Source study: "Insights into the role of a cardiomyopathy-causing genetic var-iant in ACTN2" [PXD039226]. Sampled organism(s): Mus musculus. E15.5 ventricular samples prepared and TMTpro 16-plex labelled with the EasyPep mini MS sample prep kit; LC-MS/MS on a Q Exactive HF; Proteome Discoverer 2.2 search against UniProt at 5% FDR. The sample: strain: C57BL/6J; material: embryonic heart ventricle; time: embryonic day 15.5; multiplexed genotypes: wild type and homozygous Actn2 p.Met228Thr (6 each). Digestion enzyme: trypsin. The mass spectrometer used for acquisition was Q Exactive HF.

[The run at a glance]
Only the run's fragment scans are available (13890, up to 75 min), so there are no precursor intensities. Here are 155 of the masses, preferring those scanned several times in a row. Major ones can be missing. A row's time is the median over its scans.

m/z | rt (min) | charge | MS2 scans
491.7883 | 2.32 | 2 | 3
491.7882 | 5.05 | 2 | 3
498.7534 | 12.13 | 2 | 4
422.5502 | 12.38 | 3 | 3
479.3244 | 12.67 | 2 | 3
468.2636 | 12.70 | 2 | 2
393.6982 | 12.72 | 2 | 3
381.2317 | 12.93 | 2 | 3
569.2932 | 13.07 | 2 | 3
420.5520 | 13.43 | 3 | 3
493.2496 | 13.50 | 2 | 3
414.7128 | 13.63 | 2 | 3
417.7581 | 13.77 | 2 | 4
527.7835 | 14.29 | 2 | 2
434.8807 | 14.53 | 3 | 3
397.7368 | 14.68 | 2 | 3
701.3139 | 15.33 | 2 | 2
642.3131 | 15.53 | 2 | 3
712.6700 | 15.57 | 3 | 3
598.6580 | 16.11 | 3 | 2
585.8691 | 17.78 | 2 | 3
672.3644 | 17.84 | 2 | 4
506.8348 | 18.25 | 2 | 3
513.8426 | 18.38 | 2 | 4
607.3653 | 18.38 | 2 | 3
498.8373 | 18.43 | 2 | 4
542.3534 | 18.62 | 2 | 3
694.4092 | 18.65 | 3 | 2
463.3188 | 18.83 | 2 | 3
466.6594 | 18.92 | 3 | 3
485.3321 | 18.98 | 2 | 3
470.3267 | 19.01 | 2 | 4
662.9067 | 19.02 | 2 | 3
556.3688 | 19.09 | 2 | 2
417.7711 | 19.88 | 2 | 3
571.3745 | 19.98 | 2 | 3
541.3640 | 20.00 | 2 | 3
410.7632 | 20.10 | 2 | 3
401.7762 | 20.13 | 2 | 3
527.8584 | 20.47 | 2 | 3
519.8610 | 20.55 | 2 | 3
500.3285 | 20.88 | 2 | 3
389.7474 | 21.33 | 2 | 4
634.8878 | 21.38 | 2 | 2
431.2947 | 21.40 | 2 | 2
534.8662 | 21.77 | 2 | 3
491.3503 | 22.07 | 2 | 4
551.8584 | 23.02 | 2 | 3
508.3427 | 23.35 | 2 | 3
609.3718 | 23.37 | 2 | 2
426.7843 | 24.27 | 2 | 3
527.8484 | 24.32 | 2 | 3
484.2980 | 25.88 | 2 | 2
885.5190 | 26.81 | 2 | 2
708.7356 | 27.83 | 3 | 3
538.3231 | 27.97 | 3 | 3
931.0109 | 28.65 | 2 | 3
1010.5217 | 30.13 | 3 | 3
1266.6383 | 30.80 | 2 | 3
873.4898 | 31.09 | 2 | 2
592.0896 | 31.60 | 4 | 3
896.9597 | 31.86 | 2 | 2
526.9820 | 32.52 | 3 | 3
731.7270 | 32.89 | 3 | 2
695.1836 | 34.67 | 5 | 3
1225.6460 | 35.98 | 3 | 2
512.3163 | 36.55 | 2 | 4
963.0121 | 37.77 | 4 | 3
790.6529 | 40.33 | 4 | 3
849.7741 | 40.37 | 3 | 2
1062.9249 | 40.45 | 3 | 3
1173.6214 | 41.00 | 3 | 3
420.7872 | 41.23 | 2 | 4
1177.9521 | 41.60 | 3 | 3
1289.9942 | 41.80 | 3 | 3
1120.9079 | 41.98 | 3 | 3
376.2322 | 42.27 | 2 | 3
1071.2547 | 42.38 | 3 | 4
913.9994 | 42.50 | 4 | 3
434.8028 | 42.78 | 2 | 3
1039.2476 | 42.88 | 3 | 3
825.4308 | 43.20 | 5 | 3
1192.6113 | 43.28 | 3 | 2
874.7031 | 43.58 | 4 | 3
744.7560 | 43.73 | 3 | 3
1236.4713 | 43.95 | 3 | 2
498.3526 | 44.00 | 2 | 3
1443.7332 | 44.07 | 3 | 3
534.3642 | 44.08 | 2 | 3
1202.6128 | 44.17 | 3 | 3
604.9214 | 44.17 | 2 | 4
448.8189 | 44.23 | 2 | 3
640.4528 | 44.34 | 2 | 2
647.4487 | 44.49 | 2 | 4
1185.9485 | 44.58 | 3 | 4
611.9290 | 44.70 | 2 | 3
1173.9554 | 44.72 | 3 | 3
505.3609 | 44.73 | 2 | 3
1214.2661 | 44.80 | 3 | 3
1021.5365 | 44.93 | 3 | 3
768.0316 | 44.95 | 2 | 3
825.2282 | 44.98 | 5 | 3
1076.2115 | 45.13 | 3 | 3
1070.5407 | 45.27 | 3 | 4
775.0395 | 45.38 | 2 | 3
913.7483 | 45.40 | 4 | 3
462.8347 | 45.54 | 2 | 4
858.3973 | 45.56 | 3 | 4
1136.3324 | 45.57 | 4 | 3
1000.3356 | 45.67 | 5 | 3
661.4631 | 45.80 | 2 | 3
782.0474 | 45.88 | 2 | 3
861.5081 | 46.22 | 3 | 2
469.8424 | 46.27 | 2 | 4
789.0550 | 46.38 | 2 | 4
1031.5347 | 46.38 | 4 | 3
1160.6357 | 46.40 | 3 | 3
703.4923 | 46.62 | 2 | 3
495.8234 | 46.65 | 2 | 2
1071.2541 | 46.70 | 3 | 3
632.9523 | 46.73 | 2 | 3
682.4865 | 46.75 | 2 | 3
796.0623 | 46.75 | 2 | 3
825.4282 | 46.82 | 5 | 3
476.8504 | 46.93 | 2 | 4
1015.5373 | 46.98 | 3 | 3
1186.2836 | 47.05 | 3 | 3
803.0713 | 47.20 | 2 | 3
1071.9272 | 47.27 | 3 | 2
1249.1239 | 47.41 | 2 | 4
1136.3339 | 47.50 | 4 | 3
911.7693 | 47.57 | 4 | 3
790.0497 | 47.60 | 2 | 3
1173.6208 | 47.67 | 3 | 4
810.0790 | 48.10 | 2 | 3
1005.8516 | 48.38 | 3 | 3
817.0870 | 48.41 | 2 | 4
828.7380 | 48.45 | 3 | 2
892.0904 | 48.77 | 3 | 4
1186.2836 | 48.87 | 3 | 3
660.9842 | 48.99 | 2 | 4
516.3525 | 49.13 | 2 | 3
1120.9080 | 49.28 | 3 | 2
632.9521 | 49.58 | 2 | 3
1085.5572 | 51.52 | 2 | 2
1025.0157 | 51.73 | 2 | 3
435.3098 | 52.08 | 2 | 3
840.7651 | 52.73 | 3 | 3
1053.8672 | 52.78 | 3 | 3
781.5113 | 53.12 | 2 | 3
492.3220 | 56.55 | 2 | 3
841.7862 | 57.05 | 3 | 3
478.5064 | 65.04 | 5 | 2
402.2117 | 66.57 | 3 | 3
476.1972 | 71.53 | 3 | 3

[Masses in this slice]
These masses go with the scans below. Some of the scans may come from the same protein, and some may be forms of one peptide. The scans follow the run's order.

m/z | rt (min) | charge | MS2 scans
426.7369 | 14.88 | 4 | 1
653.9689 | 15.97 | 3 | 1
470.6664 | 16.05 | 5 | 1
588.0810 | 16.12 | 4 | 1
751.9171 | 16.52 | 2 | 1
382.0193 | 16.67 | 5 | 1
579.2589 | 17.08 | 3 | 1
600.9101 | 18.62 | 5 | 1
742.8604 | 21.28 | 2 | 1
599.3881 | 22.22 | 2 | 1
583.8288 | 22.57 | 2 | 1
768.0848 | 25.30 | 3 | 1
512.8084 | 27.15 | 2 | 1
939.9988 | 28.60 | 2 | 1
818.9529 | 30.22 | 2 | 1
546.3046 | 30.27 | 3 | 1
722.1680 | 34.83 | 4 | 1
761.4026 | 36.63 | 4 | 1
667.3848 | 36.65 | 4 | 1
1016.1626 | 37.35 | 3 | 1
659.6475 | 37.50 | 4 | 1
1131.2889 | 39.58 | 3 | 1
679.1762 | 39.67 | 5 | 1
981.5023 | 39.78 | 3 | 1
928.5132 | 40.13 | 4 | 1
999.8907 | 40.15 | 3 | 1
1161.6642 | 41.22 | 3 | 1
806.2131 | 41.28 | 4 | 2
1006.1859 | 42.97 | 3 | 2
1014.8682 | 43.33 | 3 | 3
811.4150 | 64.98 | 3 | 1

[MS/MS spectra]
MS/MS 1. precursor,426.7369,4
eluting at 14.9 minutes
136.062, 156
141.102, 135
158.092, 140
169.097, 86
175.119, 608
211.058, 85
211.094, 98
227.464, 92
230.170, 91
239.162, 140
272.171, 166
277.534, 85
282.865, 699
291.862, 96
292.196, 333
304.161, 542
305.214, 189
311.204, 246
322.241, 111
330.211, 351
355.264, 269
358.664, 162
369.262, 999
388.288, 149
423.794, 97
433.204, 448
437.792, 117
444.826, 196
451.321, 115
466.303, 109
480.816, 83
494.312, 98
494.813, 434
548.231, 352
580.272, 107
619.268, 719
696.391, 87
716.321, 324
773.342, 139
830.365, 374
Annotation: 175.119 (y1), 304.161 (y2), 433.204 (y3), 548.231 (y4), 619.268 (y5), 716.321 (y6), 358.664 (y6 2+), 773.342 (y7), 830.365 (y8), 369.262 (b1 2+), 437.792 (b2 2+), 292.196 (b2 3+), 466.303 (b3 2+), 311.204 (b3 3+), 494.813 (b4 2+), 330.211 (b4 3+), 158.092 (y1-NH3), 141.102 (internal PA-CO), 169.097 (internal PA), 305.214 (intact tag)
Peptide call: [+304.2071]-K[+304.2071]HGGPADEER (99%)
From: Superoxide dismutase [Cu-Zn] (Sod1, P08228)

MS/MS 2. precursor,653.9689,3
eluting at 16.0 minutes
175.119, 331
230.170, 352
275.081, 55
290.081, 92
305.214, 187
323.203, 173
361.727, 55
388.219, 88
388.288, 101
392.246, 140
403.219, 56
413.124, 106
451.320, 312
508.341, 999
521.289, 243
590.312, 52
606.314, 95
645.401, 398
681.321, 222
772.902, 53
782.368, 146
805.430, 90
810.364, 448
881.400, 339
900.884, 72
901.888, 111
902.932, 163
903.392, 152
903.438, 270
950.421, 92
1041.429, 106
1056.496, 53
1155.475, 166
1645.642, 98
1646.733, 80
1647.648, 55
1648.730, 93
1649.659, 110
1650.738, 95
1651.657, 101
Annotation: 451.320 (y1), 508.341 (y2), 645.401 (y3), 323.203 (y3 2+), 805.430 (y4), 403.219 (y4 2+), 392.246 (b1), 521.289 (b2), 681.321 (b3), 810.364 (b4), 881.400 (b5), 1041.429 (b6), 1155.475 (b7), 782.368 (a4), 275.081 (internal C[+57.0215]N), 290.081 (internal EC[+57.0215]), 305.214 (intact tag)
Peptide call: [+304.2071]-SEC[+57.0215]EAC[+57.0215]NC[+57.0215]HGK[+304.2071] (99%)
From: Laminin subunit alpha-2 (Lama2, Q60675)

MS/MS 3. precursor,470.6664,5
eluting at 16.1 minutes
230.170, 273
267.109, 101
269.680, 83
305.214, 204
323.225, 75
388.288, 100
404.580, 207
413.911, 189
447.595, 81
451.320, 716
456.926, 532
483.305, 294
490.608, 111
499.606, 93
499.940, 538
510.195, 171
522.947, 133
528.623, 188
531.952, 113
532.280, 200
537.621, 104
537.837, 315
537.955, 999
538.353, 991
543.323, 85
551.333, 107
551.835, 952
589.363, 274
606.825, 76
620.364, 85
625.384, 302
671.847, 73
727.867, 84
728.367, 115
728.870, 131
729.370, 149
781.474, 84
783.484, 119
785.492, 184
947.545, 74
Annotation: 451.320 (y1), 538.353 (y2), 269.680 (y2 2+), 625.384 (y3), 483.305 (b3 2+), 551.835 (b4 2+), 620.364 (b5 2+), 413.911 (b5 3+), 456.926 (b6 3+), 499.940 (b7 3+), 537.955 (b8 3+), 543.323 (b4-NH3 2+), 267.109 (internal HE), 510.195 (internal HEEN), 305.214 (intact tag)
Peptide call: [+304.2071]-K[+304.2071]NNHHEENISSK[+304.2071] (99%)
From: Spectrin alpha chain, non-erythrocytic 1 (Sptan1, P16546)

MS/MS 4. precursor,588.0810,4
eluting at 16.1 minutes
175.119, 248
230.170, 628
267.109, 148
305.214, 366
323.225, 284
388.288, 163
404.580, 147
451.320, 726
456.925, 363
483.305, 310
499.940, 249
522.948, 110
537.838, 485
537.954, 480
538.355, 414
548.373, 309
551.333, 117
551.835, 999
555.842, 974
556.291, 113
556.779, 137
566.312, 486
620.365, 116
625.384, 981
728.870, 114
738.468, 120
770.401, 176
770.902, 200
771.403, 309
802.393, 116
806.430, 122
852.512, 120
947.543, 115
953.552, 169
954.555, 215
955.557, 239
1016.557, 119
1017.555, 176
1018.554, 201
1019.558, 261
Same neutral mass as scan 3, at another charge and at about the same time. The peaks in common include scan 3's b4 2+, b5 2+, b6 3+, b7 3+, b8 3+, y1, y2 and y3.
Annotation: 451.320 (y1), 538.355 (y2), 625.384 (y3), 738.468 (y4), 852.512 (y5), 483.305 (b3 2+), 551.835 (b4 2+), 620.365 (b5 2+), 456.925 (b6 3+), 499.940 (b7 3+), 806.430 (b8 2+), 537.954 (b8 3+), 267.109 (internal HE), 305.214 (intact tag)
Peptide call: [+304.2071]-K[+304.2071]NNHHEENISSK[+304.2071] (99%)
From: Spectrin alpha chain, non-erythrocytic 1 (Sptan1, P16546)

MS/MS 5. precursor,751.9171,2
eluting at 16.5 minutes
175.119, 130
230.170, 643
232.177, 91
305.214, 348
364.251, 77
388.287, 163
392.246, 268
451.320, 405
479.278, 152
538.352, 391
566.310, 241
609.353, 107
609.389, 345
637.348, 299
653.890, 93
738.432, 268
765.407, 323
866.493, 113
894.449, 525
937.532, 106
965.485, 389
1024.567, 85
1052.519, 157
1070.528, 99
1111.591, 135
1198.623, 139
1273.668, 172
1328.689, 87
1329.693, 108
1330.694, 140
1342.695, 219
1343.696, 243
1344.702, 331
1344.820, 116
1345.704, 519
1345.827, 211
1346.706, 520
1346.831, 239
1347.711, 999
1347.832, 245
Annotation: 451.320 (y1), 538.352 (y2), 609.389 (y3), 738.432 (y4), 866.493 (y5), 937.532 (y6), 1024.567 (y7), 1111.591 (y8), 392.246 (b1), 479.278 (b2), 566.310 (b3), 637.348 (b4), 765.407 (b5), 894.449 (b6), 965.485 (b7), 1052.519 (b8), 364.251 (a1), 609.353 (a4), 305.214 (intact tag)
Peptide call: [+304.2071]-SSSAQEASK[+304.2071] (99%)
From: Delta(3,5)-Delta(2,4)-dienoyl-CoA isomerase, mitochondrial (Ech1, O35459)

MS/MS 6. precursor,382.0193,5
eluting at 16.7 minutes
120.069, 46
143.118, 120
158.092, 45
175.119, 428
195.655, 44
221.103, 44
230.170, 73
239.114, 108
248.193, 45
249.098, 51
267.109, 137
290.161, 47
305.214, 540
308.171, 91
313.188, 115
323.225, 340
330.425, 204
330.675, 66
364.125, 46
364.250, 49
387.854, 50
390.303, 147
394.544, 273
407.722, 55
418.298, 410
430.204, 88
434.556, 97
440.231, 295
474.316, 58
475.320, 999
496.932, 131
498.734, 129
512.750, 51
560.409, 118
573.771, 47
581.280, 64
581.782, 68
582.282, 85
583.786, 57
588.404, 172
Annotation: no ion series assigned
Peptide call: no peptide assigned

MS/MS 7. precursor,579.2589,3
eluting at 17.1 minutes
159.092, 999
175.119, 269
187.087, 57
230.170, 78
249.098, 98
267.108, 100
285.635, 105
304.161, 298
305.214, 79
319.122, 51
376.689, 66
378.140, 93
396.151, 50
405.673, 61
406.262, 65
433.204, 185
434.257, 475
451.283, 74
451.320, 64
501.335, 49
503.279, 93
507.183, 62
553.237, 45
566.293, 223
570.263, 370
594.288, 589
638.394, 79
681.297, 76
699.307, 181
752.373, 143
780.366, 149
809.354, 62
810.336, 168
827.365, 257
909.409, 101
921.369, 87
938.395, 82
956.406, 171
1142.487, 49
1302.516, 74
Annotation: 175.119 (y1), 304.161 (y2), 433.204 (y3), 570.263 (y4), 285.635 (y4 2+), 699.307 (y5), 827.365 (y6), 956.406 (y7), 1142.487 (y8), 1302.516 (y9), 434.257 (b1), 594.288 (b2), 780.366 (b3), 909.409 (b4), 553.237 (y4-NH3), 681.297 (y5-H2O), 809.354 (y6-H2O), 810.336 (y6-NH3), 405.673 (y6-NH3 2+), 938.395 (y7-H2O), 406.262 (a1), 566.293 (a2), 752.373 (a3), 249.098 (internal EH-H2O), 267.108 (internal EH), 378.140 (internal EHE-H2O), 396.151 (internal EHE), 159.092 (immonium W), 305.214 (intact tag)
Peptide call: [+304.2071]-EC[+57.0215]WEQEHEER (99%)
From: Troponin I, slow skeletal muscle (Tnni1, Q9WUZ5)

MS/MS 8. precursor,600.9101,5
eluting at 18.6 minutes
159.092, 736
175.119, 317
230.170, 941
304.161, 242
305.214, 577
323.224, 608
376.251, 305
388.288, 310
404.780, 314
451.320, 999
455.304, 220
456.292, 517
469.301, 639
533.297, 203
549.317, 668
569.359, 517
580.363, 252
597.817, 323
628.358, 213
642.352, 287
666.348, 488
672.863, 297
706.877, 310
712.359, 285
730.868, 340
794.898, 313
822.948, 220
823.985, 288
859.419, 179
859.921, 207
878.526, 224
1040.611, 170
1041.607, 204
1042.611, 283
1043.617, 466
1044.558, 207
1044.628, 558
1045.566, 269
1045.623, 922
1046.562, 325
Annotation: 451.320 (y1), 580.363 (y2), 533.297 (y6 2+), 597.817 (y7 2+), 666.348 (y8 2+), 730.868 (y9 2+), 794.898 (y10 2+), 859.419 (y11 2+), 376.251 (b1), 404.780 (b2 2+), 469.301 (b3 2+), 549.317 (b4 2+), 642.352 (b5 2+), 706.877 (b6 2+), 159.092 (immonium W), 305.214 (intact tag), 859.921 (y11 2+ isotope)
Peptide call: [+304.2071]-AK[+304.2071]EC[+57.0215]WEQEHEEREAEK[+304.2071] (99%)
From: Troponin I, slow skeletal muscle (Tnni1, Q9WUZ5)

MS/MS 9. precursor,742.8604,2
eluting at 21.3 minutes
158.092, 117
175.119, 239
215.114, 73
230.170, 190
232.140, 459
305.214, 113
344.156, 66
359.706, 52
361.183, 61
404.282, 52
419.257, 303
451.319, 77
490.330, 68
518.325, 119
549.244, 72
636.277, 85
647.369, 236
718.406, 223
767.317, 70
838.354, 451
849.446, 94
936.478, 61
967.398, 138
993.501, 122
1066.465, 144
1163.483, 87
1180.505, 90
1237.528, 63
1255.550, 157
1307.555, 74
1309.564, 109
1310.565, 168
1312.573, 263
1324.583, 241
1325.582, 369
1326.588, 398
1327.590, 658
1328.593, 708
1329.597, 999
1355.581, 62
Annotation: 175.119 (y1), 232.140 (y2), 361.183 (y3), 549.244 (y5), 636.277 (y6), 767.317 (y7), 838.354 (y8), 967.398 (y9), 1066.465 (y10), 419.257 (b1), 518.325 (b2), 647.369 (b3), 718.406 (b4), 849.446 (b5), 936.478 (b6), 993.501 (b7), 158.092 (y1-NH3), 215.114 (y2-NH3), 344.156 (y3-NH3), 490.330 (a2), 305.214 (intact tag)
Peptide call: [+304.2071]-NVEAMSGMEGR (99%)
From: Troponin I, slow skeletal muscle (Tnni1, Q9WUZ5)

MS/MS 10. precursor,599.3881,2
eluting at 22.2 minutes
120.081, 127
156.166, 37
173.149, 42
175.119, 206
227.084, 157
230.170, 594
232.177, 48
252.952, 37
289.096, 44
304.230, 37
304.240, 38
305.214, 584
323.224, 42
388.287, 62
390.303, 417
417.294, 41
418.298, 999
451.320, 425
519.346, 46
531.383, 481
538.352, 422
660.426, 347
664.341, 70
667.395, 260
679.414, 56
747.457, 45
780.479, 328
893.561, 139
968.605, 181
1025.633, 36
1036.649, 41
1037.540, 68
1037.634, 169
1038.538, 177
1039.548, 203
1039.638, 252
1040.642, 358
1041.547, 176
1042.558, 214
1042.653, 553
Annotation: no ion series assigned
Peptide call: unassigned

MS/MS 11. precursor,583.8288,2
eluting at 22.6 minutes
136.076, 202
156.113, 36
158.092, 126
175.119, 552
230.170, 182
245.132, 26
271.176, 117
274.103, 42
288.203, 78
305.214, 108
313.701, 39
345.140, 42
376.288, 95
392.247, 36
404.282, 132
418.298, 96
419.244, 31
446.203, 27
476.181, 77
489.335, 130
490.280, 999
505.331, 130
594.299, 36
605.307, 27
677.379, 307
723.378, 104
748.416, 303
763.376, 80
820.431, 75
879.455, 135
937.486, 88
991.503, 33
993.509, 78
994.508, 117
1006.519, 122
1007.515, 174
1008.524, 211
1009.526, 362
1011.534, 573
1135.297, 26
Annotation: 175.119 (y1), 288.203 (y2), 419.244 (y3), 490.280 (y4), 605.307 (y5), 763.376 (y7), 404.282 (b1), 677.379 (b4), 748.416 (b5), 879.455 (b6), 158.092 (y1-NH3), 271.176 (y2-NH3), 376.288 (a1), 245.132 (internal ML), 274.103 (internal SAD), 345.140 (internal SADA), 305.214 (intact tag)
Peptide call: [+304.2071]-VSADAMLR (99%)
From: Troponin I, slow skeletal muscle (Tnni1, Q9WUZ5)

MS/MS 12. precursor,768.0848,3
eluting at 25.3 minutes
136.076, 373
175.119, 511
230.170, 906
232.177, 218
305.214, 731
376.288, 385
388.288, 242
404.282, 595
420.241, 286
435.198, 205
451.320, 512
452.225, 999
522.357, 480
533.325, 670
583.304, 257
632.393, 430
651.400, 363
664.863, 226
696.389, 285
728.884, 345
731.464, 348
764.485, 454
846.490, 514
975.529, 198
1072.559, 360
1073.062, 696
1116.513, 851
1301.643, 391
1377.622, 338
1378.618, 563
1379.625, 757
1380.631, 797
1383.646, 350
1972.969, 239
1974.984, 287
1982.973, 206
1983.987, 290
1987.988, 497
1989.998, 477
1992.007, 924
Annotation: 451.320 (y1), 522.357 (y2), 651.400 (y3), 764.485 (y4), 728.884 (y9 2+), 404.282 (b1), 533.325 (b2), 632.393 (b3), 731.464 (b4), 846.490 (b5), 975.529 (b6), 376.288 (a1), 435.198 (internal RYD), 136.076 (immonium Y), 305.214 (intact tag)
Peptide call: [+304.2071]-VEVVDEERYDIEAK[+304.2071] (99%)
From: Troponin I, slow skeletal muscle (Tnni1, Q9WUZ5)

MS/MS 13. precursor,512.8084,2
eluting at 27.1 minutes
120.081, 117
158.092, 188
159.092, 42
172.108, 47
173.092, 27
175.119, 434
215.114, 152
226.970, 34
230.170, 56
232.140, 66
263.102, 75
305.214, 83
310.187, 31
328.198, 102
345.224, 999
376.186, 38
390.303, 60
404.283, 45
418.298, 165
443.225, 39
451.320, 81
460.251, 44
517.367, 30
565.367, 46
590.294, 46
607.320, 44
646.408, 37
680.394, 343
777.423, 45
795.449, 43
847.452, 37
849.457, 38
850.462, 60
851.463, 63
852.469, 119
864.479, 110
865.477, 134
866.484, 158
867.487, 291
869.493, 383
Annotation: no ion series assigned
Peptide call: unidentified

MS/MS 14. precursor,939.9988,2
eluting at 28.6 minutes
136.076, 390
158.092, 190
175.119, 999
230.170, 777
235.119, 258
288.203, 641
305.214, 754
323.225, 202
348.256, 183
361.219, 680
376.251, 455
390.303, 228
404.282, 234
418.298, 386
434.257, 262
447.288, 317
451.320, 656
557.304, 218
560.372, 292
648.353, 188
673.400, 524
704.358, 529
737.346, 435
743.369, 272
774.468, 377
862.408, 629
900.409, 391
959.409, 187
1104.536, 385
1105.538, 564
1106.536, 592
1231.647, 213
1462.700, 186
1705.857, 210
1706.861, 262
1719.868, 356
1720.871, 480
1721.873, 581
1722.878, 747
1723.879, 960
Annotation: 175.119 (y1), 673.400 (y6), 1231.647 (y12), 434.257 (b1), 648.353 (b3), 158.092 (y1-NH3), 557.304 (y5-NH3), 305.214 (intact tag)
Peptide call: [+304.2071]-EVDMGLAADVGTLQR (90%)
From: Delta(3,5)-Delta(2,4)-dienoyl-CoA isomerase, mitochondrial (Ech1, O35459)
Likely also present: [+304.2071]-AALVDLEPGTMDSVR (2+, m/z 939.50): 361.219 (y3), 447.288 (b2), 560.372 (b3), 774.468 (b5), 862.408 (y8), 1104.536 (y10)

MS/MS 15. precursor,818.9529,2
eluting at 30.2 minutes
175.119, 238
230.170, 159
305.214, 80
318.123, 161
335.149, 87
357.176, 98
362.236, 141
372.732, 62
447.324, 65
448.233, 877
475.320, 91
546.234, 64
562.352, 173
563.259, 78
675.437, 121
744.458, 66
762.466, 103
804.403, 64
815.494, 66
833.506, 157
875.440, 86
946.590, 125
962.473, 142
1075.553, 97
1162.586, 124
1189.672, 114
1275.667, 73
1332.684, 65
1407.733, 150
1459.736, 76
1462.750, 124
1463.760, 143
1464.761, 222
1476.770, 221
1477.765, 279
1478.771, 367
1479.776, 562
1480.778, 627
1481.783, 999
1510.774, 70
Annotation: 175.119 (y1), 335.149 (y2), 448.233 (y3), 563.259 (y4), 804.403 (y6), 875.440 (y7), 962.473 (y8), 1075.553 (y9), 1162.586 (y10), 1275.667 (y11), 362.236 (b1), 475.320 (b2), 562.352 (b3), 675.437 (b4), 762.466 (b5), 833.506 (b6), 946.590 (b7), 1189.672 (b9), 318.123 (y2-NH3), 546.234 (y4-NH3), 744.458 (b5-H2O), 815.494 (b6-H2O), 447.324 (a2), 357.176 (internal LQD), 305.214 (intact tag)
Peptide call: [+304.2071]-GLSLSALQDLC[+57.0215]R (99%)
From: Troponin I, slow skeletal muscle (Tnni1, Q9WUZ5)

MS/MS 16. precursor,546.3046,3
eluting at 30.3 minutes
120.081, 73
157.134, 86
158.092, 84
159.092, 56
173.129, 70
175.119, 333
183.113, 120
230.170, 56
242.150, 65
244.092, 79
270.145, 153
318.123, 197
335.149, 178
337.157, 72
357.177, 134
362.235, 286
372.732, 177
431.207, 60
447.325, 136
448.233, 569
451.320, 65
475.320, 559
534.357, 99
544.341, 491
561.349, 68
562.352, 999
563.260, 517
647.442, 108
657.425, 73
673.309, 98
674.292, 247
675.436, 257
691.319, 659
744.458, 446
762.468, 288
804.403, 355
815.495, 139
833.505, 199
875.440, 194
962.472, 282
The same neutral mass as scan 15, in a different charge state and at about the same time. The peaks in common include that scan's b6, y1, y2, y3, y4, y6, y7 and y8.
Annotation: 175.119 (y1), 335.149 (y2), 448.233 (y3), 563.260 (y4), 691.319 (y5), 804.403 (y6), 875.440 (y7), 962.472 (y8), 362.235 (b1), 475.320 (b2), 562.352 (b3), 675.436 (b4), 762.468 (b5), 833.505 (b6), 158.092 (y1-NH3), 318.123 (y2-NH3), 431.207 (y3-NH3), 673.309 (y5-H2O), 674.292 (y5-NH3), 337.157 (y5-H2O 2+), 544.341 (b3-H2O), 657.425 (b4-H2O), 744.458 (b5-H2O), 815.495 (b6-H2O), 447.325 (a2), 534.357 (a3), 647.442 (a4), 242.150 (internal LQ), 244.092 (internal QD), 357.177 (internal LQD)
Peptide call: [+304.2071]-GLSLSALQDLC[+57.0215]R (99%)
From: Troponin I, slow skeletal muscle (Tnni1, Q9WUZ5)

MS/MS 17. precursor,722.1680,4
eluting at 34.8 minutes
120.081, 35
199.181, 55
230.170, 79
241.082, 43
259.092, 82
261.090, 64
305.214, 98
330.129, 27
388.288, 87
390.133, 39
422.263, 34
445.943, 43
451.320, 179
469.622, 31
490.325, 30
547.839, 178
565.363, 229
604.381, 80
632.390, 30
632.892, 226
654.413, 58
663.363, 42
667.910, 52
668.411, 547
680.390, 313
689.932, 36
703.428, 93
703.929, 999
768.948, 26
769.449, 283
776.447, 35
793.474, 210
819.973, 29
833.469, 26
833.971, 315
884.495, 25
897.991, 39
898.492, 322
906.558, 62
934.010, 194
Annotation: 451.320 (y1), 565.363 (y2), 680.390 (y3), 793.474 (y4), 906.558 (y5), 490.325 (b3 2+), 547.839 (b4 2+), 604.381 (b5 2+), 632.892 (b6 2+), 668.411 (b7 2+), 703.929 (b8 2+), 769.449 (b9 2+), 833.971 (b10 2+), 898.492 (b11 2+), 934.010 (b12 2+), 663.363 (y3-NH3), 776.447 (y4-NH3), 241.082 (internal EE-H2O), 259.092 (internal EE), 261.090 (internal ME), 330.129 (internal EEA), 390.133 (internal MEE), 305.214 (intact tag)
Peptide call: [+304.2071]-K[+304.2071]IEDLGAAMEEALILDNK[+304.2071] (99%)
From: Spectrin alpha chain, non-erythrocytic 1 (Sptan1, P16546)

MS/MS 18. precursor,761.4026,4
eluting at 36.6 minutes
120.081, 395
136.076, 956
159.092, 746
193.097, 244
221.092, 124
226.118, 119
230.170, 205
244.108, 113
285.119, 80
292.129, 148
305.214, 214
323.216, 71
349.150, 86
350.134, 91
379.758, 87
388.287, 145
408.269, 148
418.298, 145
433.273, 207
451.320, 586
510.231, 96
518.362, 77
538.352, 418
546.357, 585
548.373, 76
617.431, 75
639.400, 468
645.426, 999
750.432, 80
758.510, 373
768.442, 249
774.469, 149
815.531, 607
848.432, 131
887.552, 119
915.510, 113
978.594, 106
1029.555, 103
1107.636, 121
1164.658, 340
Annotation: 451.320 (y1), 538.352 (y2), 639.400 (y3), 768.442 (y4), 915.510 (y5), 1029.555 (y6), 433.273 (b2), 546.357 (b3), 645.426 (b4), 758.510 (b5), 815.531 (b6), 978.594 (b7), 1107.636 (b8), 1164.658 (b9), 750.432 (y4-H2O), 518.362 (a3), 617.431 (a4), 193.097 (internal GY-CO), 221.092 (internal GY), 244.108 (internal GW), 292.129 (internal YQ), 349.150 (internal GYQ), 350.134 (internal GYE), 120.081 (immonium F), 136.076 (immonium Y), 159.092 (immonium W), 305.214 (intact tag)
Peptide call: [+304.2071]-GALVLGYEGWLAGYQMNFETSK[+304.2071] (99%)
From: Non-selective voltage-gated ion channel VDAC1 (Vdac1, Q60932)

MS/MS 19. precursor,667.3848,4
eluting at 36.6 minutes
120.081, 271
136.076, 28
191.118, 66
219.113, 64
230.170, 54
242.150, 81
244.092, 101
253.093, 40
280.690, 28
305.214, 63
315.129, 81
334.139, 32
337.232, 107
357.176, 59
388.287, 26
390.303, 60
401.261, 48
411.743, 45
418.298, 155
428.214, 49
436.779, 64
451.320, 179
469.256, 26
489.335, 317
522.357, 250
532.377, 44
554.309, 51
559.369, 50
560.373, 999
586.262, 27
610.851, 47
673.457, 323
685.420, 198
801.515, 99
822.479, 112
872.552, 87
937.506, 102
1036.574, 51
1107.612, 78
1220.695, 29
Annotation: 451.320 (y1), 522.357 (y2), 685.420 (y3), 822.479 (y4), 411.743 (y4 2+), 937.506 (y5), 469.256 (y5 2+), 1036.574 (y6), 1107.612 (y7), 554.309 (y7 2+), 1220.695 (y8), 610.851 (y8 2+), 418.298 (b1), 489.335 (b2), 560.373 (b3), 673.457 (b4), 801.515 (b5), 872.552 (b6), 390.303 (a1), 532.377 (a3), 191.118 (internal AF-CO), 219.113 (internal AF), 242.150 (internal LQ), 244.092 (internal DQ), 253.093 (internal DH), 315.129 (internal ADQ), 334.139 (internal FAD), 357.176 (internal DQL), 428.214 (internal ADQL), 120.081 (immonium F), 136.076 (immonium Y), 305.214 (intact tag)
Peptide call: [+304.2071]-IAALQAFADQLIAVDHYAK[+304.2071] (99%)
From: Spectrin alpha chain, non-erythrocytic 1 (Sptan1, P16546)

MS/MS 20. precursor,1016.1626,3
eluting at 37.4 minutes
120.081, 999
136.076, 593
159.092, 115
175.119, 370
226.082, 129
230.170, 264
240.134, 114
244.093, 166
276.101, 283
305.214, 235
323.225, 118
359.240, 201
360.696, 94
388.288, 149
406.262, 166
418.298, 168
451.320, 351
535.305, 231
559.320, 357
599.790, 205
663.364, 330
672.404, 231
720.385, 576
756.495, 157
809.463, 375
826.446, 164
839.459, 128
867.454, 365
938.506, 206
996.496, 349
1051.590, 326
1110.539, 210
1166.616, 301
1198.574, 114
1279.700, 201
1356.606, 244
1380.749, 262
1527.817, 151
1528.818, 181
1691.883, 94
Annotation: 175.119 (y1), 359.240 (y3), 559.320 (y5), 672.404 (y6), 809.463 (y7), 938.506 (y8), 1051.590 (y9), 1166.616 (y10), 1279.700 (y11), 1380.749 (y12), 1527.817 (y13), 406.262 (b1), 535.305 (b2), 663.364 (b3), 720.385 (b4), 867.454 (b5), 996.496 (b6), 1110.539 (b7), 1356.606 (b9), 839.459 (a5), 226.082 (internal EN-H2O), 244.093 (internal EN), 120.081 (immonium F), 136.076 (immonium Y), 305.214 (intact tag), 1528.818 (y13 isotope)
Peptide call: [+304.2071]-TEQGFENMDYFTLDLEHIAEALR (99%)
From: E3 ubiquitin-protein ligase TRIM63 (Trim63, Q38HM4)

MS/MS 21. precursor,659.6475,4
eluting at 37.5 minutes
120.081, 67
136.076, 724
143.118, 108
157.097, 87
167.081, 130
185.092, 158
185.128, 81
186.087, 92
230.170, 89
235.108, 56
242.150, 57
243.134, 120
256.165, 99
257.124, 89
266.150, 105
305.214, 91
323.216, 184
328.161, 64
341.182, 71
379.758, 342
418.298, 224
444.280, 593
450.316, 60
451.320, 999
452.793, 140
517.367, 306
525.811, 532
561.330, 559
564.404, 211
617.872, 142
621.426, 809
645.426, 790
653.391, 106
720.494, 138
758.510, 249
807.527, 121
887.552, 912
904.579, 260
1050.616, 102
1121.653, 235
Annotation: 451.320 (y1), 564.404 (y2), 621.426 (y3), 720.494 (y4), 807.527 (y5), 904.579 (y6), 452.793 (y6 2+), 418.298 (b1), 517.367 (b2), 645.426 (b3), 758.510 (b4), 887.552 (b5), 1050.616 (b6), 1121.653 (b7), 444.280 (y6-NH3 2+), 157.097 (internal VG), 167.081 (internal PS-H2O), 185.092 (internal PS), 185.128 (internal AL), 186.087 (internal AGG), 235.108 (internal YA), 242.150 (internal QI), 243.134 (internal IE), 256.165 (internal ALA), 257.124 (internal AGGA), 341.182 (internal PSVG), 136.076 (immonium Y), 305.214 (intact tag)
Peptide call: [+304.2071]-LVQIEYALAAVAGGAPSVGIK[+304.2071] (99%)
From: Proteasome subunit alpha type-2 (Psma2, P49722)

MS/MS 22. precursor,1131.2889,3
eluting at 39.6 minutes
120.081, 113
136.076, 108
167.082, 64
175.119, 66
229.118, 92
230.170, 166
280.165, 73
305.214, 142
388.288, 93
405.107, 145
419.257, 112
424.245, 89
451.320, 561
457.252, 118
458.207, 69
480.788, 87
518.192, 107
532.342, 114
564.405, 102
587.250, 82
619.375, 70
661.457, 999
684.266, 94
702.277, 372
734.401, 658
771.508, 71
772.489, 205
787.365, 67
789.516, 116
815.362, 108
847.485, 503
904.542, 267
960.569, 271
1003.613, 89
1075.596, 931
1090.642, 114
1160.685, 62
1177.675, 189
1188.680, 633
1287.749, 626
Annotation: 451.320 (y1), 564.405 (y2), 661.457 (y3), 789.516 (y4), 904.542 (y5), 1003.613 (y6), 1090.642 (y7), 1177.675 (y8), 419.257 (b1), 532.342 (b2), 619.375 (b3), 734.401 (b4), 847.485 (b5), 960.569 (b6), 1075.596 (b7), 1188.680 (b8), 1287.749 (b9), 771.508 (y4-H2O), 772.489 (y4-NH3), 1160.685 (a8), 229.118 (internal DL), 405.107 (internal C[+57.0215]ED), 458.207 (internal PSLC[+57.0215]), 518.192 (internal LC[+57.0215]ED), 587.250 (internal PSLC[+57.0215]E), 702.277 (internal PSLC[+57.0215]ED), 305.214 (intact tag)
Peptide call: [+304.2071]-NLSDLIDLVPSLC[+57.0215]EDLLSSVDQPLK[+304.2071] (99%)
From: F-actin-capping protein subunit beta (Capzb, P47757)

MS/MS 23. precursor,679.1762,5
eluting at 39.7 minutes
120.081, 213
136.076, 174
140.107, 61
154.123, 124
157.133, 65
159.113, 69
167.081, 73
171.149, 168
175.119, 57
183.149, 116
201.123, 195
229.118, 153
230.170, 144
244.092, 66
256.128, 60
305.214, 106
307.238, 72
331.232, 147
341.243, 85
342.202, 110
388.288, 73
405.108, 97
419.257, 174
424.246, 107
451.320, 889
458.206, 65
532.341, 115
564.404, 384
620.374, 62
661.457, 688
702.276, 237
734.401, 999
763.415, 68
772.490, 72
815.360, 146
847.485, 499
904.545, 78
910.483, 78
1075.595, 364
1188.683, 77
The same neutral mass as scan 22, in a different charge state and at about the same time. Recurring here: scan 22's b4, b5, b7, b8, y1, y2, y3 and y5.
Annotation: 451.320 (y1), 564.404 (y2), 661.457 (y3), 331.232 (y3 2+), 904.545 (y5), 419.257 (b1), 532.341 (b2), 734.401 (b4), 847.485 (b5), 1075.595 (b7), 1188.683 (b8), 772.490 (y4-NH3), 201.123 (internal LS), 229.118 (internal DL), 244.092 (internal DQ), 342.202 (internal DLI), 405.108 (internal C[+57.0215]ED), 458.206 (internal PSLC[+57.0215]), 702.276 (internal PSLC[+57.0215]ED), 305.214 (intact tag)
Peptide call: [+304.2071]-NLSDLIDLVPSLC[+57.0215]EDLLSSVDQPLK[+304.2071] (90%)
From: F-actin-capping protein subunit beta (Capzb, P47757)

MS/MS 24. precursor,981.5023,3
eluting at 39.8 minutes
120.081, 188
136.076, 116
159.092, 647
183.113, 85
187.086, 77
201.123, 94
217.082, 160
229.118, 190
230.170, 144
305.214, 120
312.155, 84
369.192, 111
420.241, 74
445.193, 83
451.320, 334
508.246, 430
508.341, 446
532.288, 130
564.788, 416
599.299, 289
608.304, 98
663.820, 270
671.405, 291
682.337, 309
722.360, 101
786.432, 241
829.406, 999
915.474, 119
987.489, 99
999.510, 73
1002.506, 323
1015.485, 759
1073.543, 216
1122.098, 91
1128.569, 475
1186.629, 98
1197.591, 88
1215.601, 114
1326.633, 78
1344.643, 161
Annotation: 451.320 (y1), 508.341 (y2), 671.405 (y3), 786.432 (y4), 915.474 (y5), 1002.506 (y6), 1073.543 (y7), 1186.629 (y8), 420.241 (b1), 682.337 (b3), 829.406 (b4), 1015.485 (b5), 1128.569 (b6), 1215.601 (b7), 1344.643 (b8), 1197.591 (b7-H2O), 1326.633 (b8-H2O), 987.489 (a5), 183.113 (internal LS-H2O), 201.123 (internal LS), 217.082 (internal SE), 229.118 (internal EV), 445.193 (internal SEVE), 120.081 (immonium F), 136.076 (immonium Y), 159.092 (immonium W), 305.214 (intact tag)
Peptide call: [+304.2071]-DFDFWLSEVEALLASEDYGK[+304.2071] (99%)
From: Spectrin alpha chain, non-erythrocytic 1 (Sptan1, P16546)

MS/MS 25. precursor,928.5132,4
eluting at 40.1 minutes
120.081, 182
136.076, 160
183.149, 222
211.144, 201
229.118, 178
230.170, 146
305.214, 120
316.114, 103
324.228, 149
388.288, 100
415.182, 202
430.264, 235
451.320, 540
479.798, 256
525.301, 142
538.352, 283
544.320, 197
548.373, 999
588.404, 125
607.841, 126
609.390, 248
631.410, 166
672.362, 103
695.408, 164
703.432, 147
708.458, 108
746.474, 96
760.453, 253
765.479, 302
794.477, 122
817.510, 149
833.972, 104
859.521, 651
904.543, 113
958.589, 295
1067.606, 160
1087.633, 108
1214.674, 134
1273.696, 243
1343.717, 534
Annotation: no ion series assigned
Peptide call: no confident match

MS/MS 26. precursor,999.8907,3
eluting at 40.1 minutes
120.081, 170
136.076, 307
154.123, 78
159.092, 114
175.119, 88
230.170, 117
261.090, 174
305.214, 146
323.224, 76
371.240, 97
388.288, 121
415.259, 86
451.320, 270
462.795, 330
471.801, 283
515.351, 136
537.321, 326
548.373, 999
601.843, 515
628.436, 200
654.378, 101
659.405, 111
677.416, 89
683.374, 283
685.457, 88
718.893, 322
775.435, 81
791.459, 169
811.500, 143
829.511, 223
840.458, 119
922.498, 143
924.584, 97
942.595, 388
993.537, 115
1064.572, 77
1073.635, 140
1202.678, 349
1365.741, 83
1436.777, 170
Annotation: 451.320 (y1), 548.373 (y2), 677.416 (y3), 791.459 (y4), 922.498 (y5), 993.537 (y6), 1064.572 (y7), 515.351 (b2), 628.436 (b3), 685.457 (b4), 829.511 (b6), 942.595 (b7), 1073.635 (b8), 1202.678 (b9), 1365.741 (b10), 1436.777 (b11), 659.405 (y3-H2O), 811.500 (b6-H2O), 924.584 (b7-H2O), 261.090 (internal ME), 136.076 (immonium Y), 305.214 (intact tag)
Peptide call: [+304.2071]-PLLGGSLMEYAILSAIAAMNEPK[+304.2071] (99%)
From: Heterochromatin protein 1-binding protein 3 (Hp1bp3, Q3TEA8)

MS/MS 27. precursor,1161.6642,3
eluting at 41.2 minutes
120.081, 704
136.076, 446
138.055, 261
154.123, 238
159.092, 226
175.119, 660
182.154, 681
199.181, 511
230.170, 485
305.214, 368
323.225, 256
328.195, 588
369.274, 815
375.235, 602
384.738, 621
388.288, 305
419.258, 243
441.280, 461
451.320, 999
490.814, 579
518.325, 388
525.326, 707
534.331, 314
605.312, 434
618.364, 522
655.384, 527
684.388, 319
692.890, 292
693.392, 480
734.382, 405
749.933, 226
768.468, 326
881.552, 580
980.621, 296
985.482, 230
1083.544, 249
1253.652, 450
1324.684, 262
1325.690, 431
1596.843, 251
Annotation: 451.320 (y1), 655.384 (y3), 328.195 (y3 2+), 768.468 (y4), 384.738 (y4 2+), 881.552 (y5), 441.280 (y5 2+), 980.621 (y6), 490.814 (y6 2+), 120.081 (immonium F)
Peptide call: [+304.2071]-STGGAPTFNVTVTM[+15.9949]TAK[+304.2071]TLVLLM[+15.9949]GK[+304.2071] (60%); else other (40%)
From: Profilin-1 (Pfn1, P62962), if the peptide is right

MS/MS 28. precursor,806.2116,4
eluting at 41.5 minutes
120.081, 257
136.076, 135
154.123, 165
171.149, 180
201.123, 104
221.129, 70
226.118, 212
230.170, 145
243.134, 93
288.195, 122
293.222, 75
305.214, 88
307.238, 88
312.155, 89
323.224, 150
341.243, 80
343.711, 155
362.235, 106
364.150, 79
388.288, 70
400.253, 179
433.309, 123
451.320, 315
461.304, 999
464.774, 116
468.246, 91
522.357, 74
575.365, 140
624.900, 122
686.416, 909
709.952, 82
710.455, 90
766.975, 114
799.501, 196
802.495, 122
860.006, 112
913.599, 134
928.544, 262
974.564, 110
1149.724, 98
Annotation: no ion series assigned
Peptide call: unassigned

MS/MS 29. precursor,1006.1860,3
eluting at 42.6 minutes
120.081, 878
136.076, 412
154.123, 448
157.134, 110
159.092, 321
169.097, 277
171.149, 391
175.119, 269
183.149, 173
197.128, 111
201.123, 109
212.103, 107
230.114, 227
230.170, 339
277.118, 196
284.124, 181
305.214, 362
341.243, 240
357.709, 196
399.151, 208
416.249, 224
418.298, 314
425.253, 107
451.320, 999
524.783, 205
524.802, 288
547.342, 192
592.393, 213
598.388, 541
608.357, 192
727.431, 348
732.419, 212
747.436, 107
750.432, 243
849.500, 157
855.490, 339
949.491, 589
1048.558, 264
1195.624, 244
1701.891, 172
Annotation: no ion series assigned
Peptide call: none found
Seems to contain ions of: [+304.2071]-IEGGSSNVFSMFEQTQIQEFK[+304.2071] (3+, m/z 1005.52): 451.320 (y1), 547.342 (b2), 598.388 (y2), 727.431 (y3), 855.490 (y4), 949.491 (b7), 1048.558 (b8), 1195.624 (b9)

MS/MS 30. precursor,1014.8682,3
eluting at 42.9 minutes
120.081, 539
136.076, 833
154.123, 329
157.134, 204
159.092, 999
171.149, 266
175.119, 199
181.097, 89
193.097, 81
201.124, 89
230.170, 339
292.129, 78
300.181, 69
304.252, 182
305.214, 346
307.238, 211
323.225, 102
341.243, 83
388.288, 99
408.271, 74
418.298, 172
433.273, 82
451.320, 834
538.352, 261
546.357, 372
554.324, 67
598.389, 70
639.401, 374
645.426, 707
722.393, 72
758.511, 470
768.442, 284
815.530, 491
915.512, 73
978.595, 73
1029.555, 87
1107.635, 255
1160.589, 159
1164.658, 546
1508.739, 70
Same neutral mass as scan 18, in a different charge state, but 6 min later. Shared peaks include that scan's b8, b9, y1, y2, y3, y4, y5 and y6.
Annotation: 451.320 (y1), 538.352 (y2), 639.401 (y3), 768.442 (y4), 915.512 (y5), 1029.555 (y6), 1160.589 (y7), 1508.739 (y10), 433.273 (b2), 546.357 (b3), 645.426 (b4), 758.511 (b5), 815.530 (b6), 978.595 (b7), 1107.635 (b8), 1164.658 (b9), 292.129 (internal YQ), 120.081 (immonium F), 136.076 (immonium Y), 159.092 (immonium W), 305.214 (intact tag)
Peptide call: [+304.2071]-GALVLGYEGWLAGYQMNFETSK[+304.2071] (99%)
From: Non-selective voltage-gated ion channel VDAC1 (Vdac1, Q60932)

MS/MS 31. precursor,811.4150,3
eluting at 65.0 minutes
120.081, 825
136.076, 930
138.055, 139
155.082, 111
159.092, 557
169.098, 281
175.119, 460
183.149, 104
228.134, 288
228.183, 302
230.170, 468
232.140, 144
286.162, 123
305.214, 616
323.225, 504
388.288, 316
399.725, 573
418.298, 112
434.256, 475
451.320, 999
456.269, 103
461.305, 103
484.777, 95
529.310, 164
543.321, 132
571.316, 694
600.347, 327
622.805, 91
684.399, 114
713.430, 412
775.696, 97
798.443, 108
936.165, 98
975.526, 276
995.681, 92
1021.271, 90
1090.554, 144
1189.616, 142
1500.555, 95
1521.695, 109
Annotation: 175.119 (y1), 529.310 (y5), 600.347 (y6), 713.430 (y7), 975.526 (y9), 1090.554 (y10), 1189.616 (y11), 1521.695 (y14), 434.256 (b1), 571.316 (b2), 286.162 (b2 2+), 684.399 (b3), 798.443 (b4), 399.725 (b4 2+), 456.269 (b5 2+), 484.777 (b6 2+), 228.134 (y4-NH3 2+), 543.321 (a2), 155.082 (internal GP), 120.081 (immonium F), 305.214 (intact tag)
Peptide call: [+304.2071]-EHINLGC[+57.0215]DVDFDIAGPSIR (90%)
From: Non-selective voltage-gated ion channel VDAC1 (Vdac1, Q60932)

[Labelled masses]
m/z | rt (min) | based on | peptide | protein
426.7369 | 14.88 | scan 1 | [+304.2071]-K[+304.2071]HGGPADEER | Sod1
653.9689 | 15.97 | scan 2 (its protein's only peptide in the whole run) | [+304.2071]-SEC[+57.0215]EAC[+57.0215]NC[+57.0215]HGK[+304.2071] | Lama2 (rests on one peptide)
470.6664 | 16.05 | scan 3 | [+304.2071]-K[+304.2071]NNHHEENISSK[+304.2071] | Sptan1
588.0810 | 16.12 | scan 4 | [+304.2071]-K[+304.2071]NNHHEENISSK[+304.2071] | Sptan1
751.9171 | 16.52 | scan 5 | [+304.2071]-SSSAQEASK[+304.2071] | Ech1
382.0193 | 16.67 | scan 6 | unknown | -
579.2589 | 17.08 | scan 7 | [+304.2071]-EC[+57.0215]WEQEHEER | Tnni1
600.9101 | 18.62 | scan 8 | [+304.2071]-AK[+304.2071]EC[+57.0215]WEQEHEEREAEK[+304.2071] | Tnni1
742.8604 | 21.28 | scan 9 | [+304.2071]-NVEAMSGMEGR | Tnni1
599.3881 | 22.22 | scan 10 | unknown | -
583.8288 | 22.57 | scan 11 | [+304.2071]-VSADAMLR | Tnni1
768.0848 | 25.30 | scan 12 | [+304.2071]-VEVVDEERYDIEAK[+304.2071] | Tnni1
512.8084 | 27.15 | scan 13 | unknown | -
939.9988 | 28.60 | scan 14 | [+304.2071]-EVDMGLAADVGTLQR | Ech1
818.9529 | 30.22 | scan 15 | [+304.2071]-GLSLSALQDLC[+57.0215]R | Tnni1
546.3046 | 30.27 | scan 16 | [+304.2071]-GLSLSALQDLC[+57.0215]R | Tnni1
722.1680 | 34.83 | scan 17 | [+304.2071]-K[+304.2071]IEDLGAAMEEALILDNK[+304.2071] | Sptan1
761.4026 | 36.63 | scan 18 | [+304.2071]-GALVLGYEGWLAGYQMNFETSK[+304.2071] | Vdac1
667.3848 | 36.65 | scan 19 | [+304.2071]-IAALQAFADQLIAVDHYAK[+304.2071] | Sptan1
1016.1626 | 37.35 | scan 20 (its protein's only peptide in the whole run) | [+304.2071]-TEQGFENMDYFTLDLEHIAEALR | Trim63 (rests on one peptide)
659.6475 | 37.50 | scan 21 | [+304.2071]-LVQIEYALAAVAGGAPSVGIK[+304.2071] | Psma2
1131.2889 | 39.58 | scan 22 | [+304.2071]-NLSDLIDLVPSLC[+57.0215]EDLLSSVDQPLK[+304.2071] | Capzb
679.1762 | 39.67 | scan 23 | [+304.2071]-NLSDLIDLVPSLC[+57.0215]EDLLSSVDQPLK[+304.2071] | Capzb
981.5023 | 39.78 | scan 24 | [+304.2071]-DFDFWLSEVEALLASEDYGK[+304.2071] | Sptan1
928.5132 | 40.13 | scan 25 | unknown | -
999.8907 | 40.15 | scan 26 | [+304.2071]-PLLGGSLMEYAILSAIAAMNEPK[+304.2071] | Hp1bp3
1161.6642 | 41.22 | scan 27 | [+304.2071]-STGGAPTFNVTVTM[+15.9949]TAK[+304.2071]TLVLLM[+15.9949]GK[+304.2071] (uncertain) | Pfn1, if the peptide is right
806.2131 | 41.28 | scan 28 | unknown | -
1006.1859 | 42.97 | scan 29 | unknown | -
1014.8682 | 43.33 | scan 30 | [+304.2071]-GALVLGYEGWLAGYQMNFETSK[+304.2071] | Vdac1
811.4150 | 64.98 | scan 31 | [+304.2071]-EHINLGC[+57.0215]DVDFDIAGPSIR | Vdac1

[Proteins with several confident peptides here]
- Scans 3, 4, 17, 19 and 24: 4 peptides of Spectrin alpha chain, non-erythrocytic 1 (Sptan1, P16546). These scans cover residues 1501-1519, 1669-1688, 1939-1950 and 2264-2281 of its 2472 residues.
- Scans 5 and 14: 2 peptides of Delta(3,5)-Delta(2,4)-dienoyl-CoA isomerase, mitochondrial (Ech1, O35459). These scans cover residues 35-43 and 196-210 of its 327 residues.
- Scans 7, 8, 9, 11, 12, 15 and 16: 6 peptides of Troponin I, slow skeletal muscle (Tnni1, Q9WUZ5). These scans cover residues 26-41, 56-67, 73-86, 118-125 and 164-174 of its 187 residues.
- Scans 18, 30 and 31: 2 peptides of Non-selective voltage-gated ion channel VDAC1 (Vdac1, Q60932). These scans cover residues 134-174 of its 296 residues.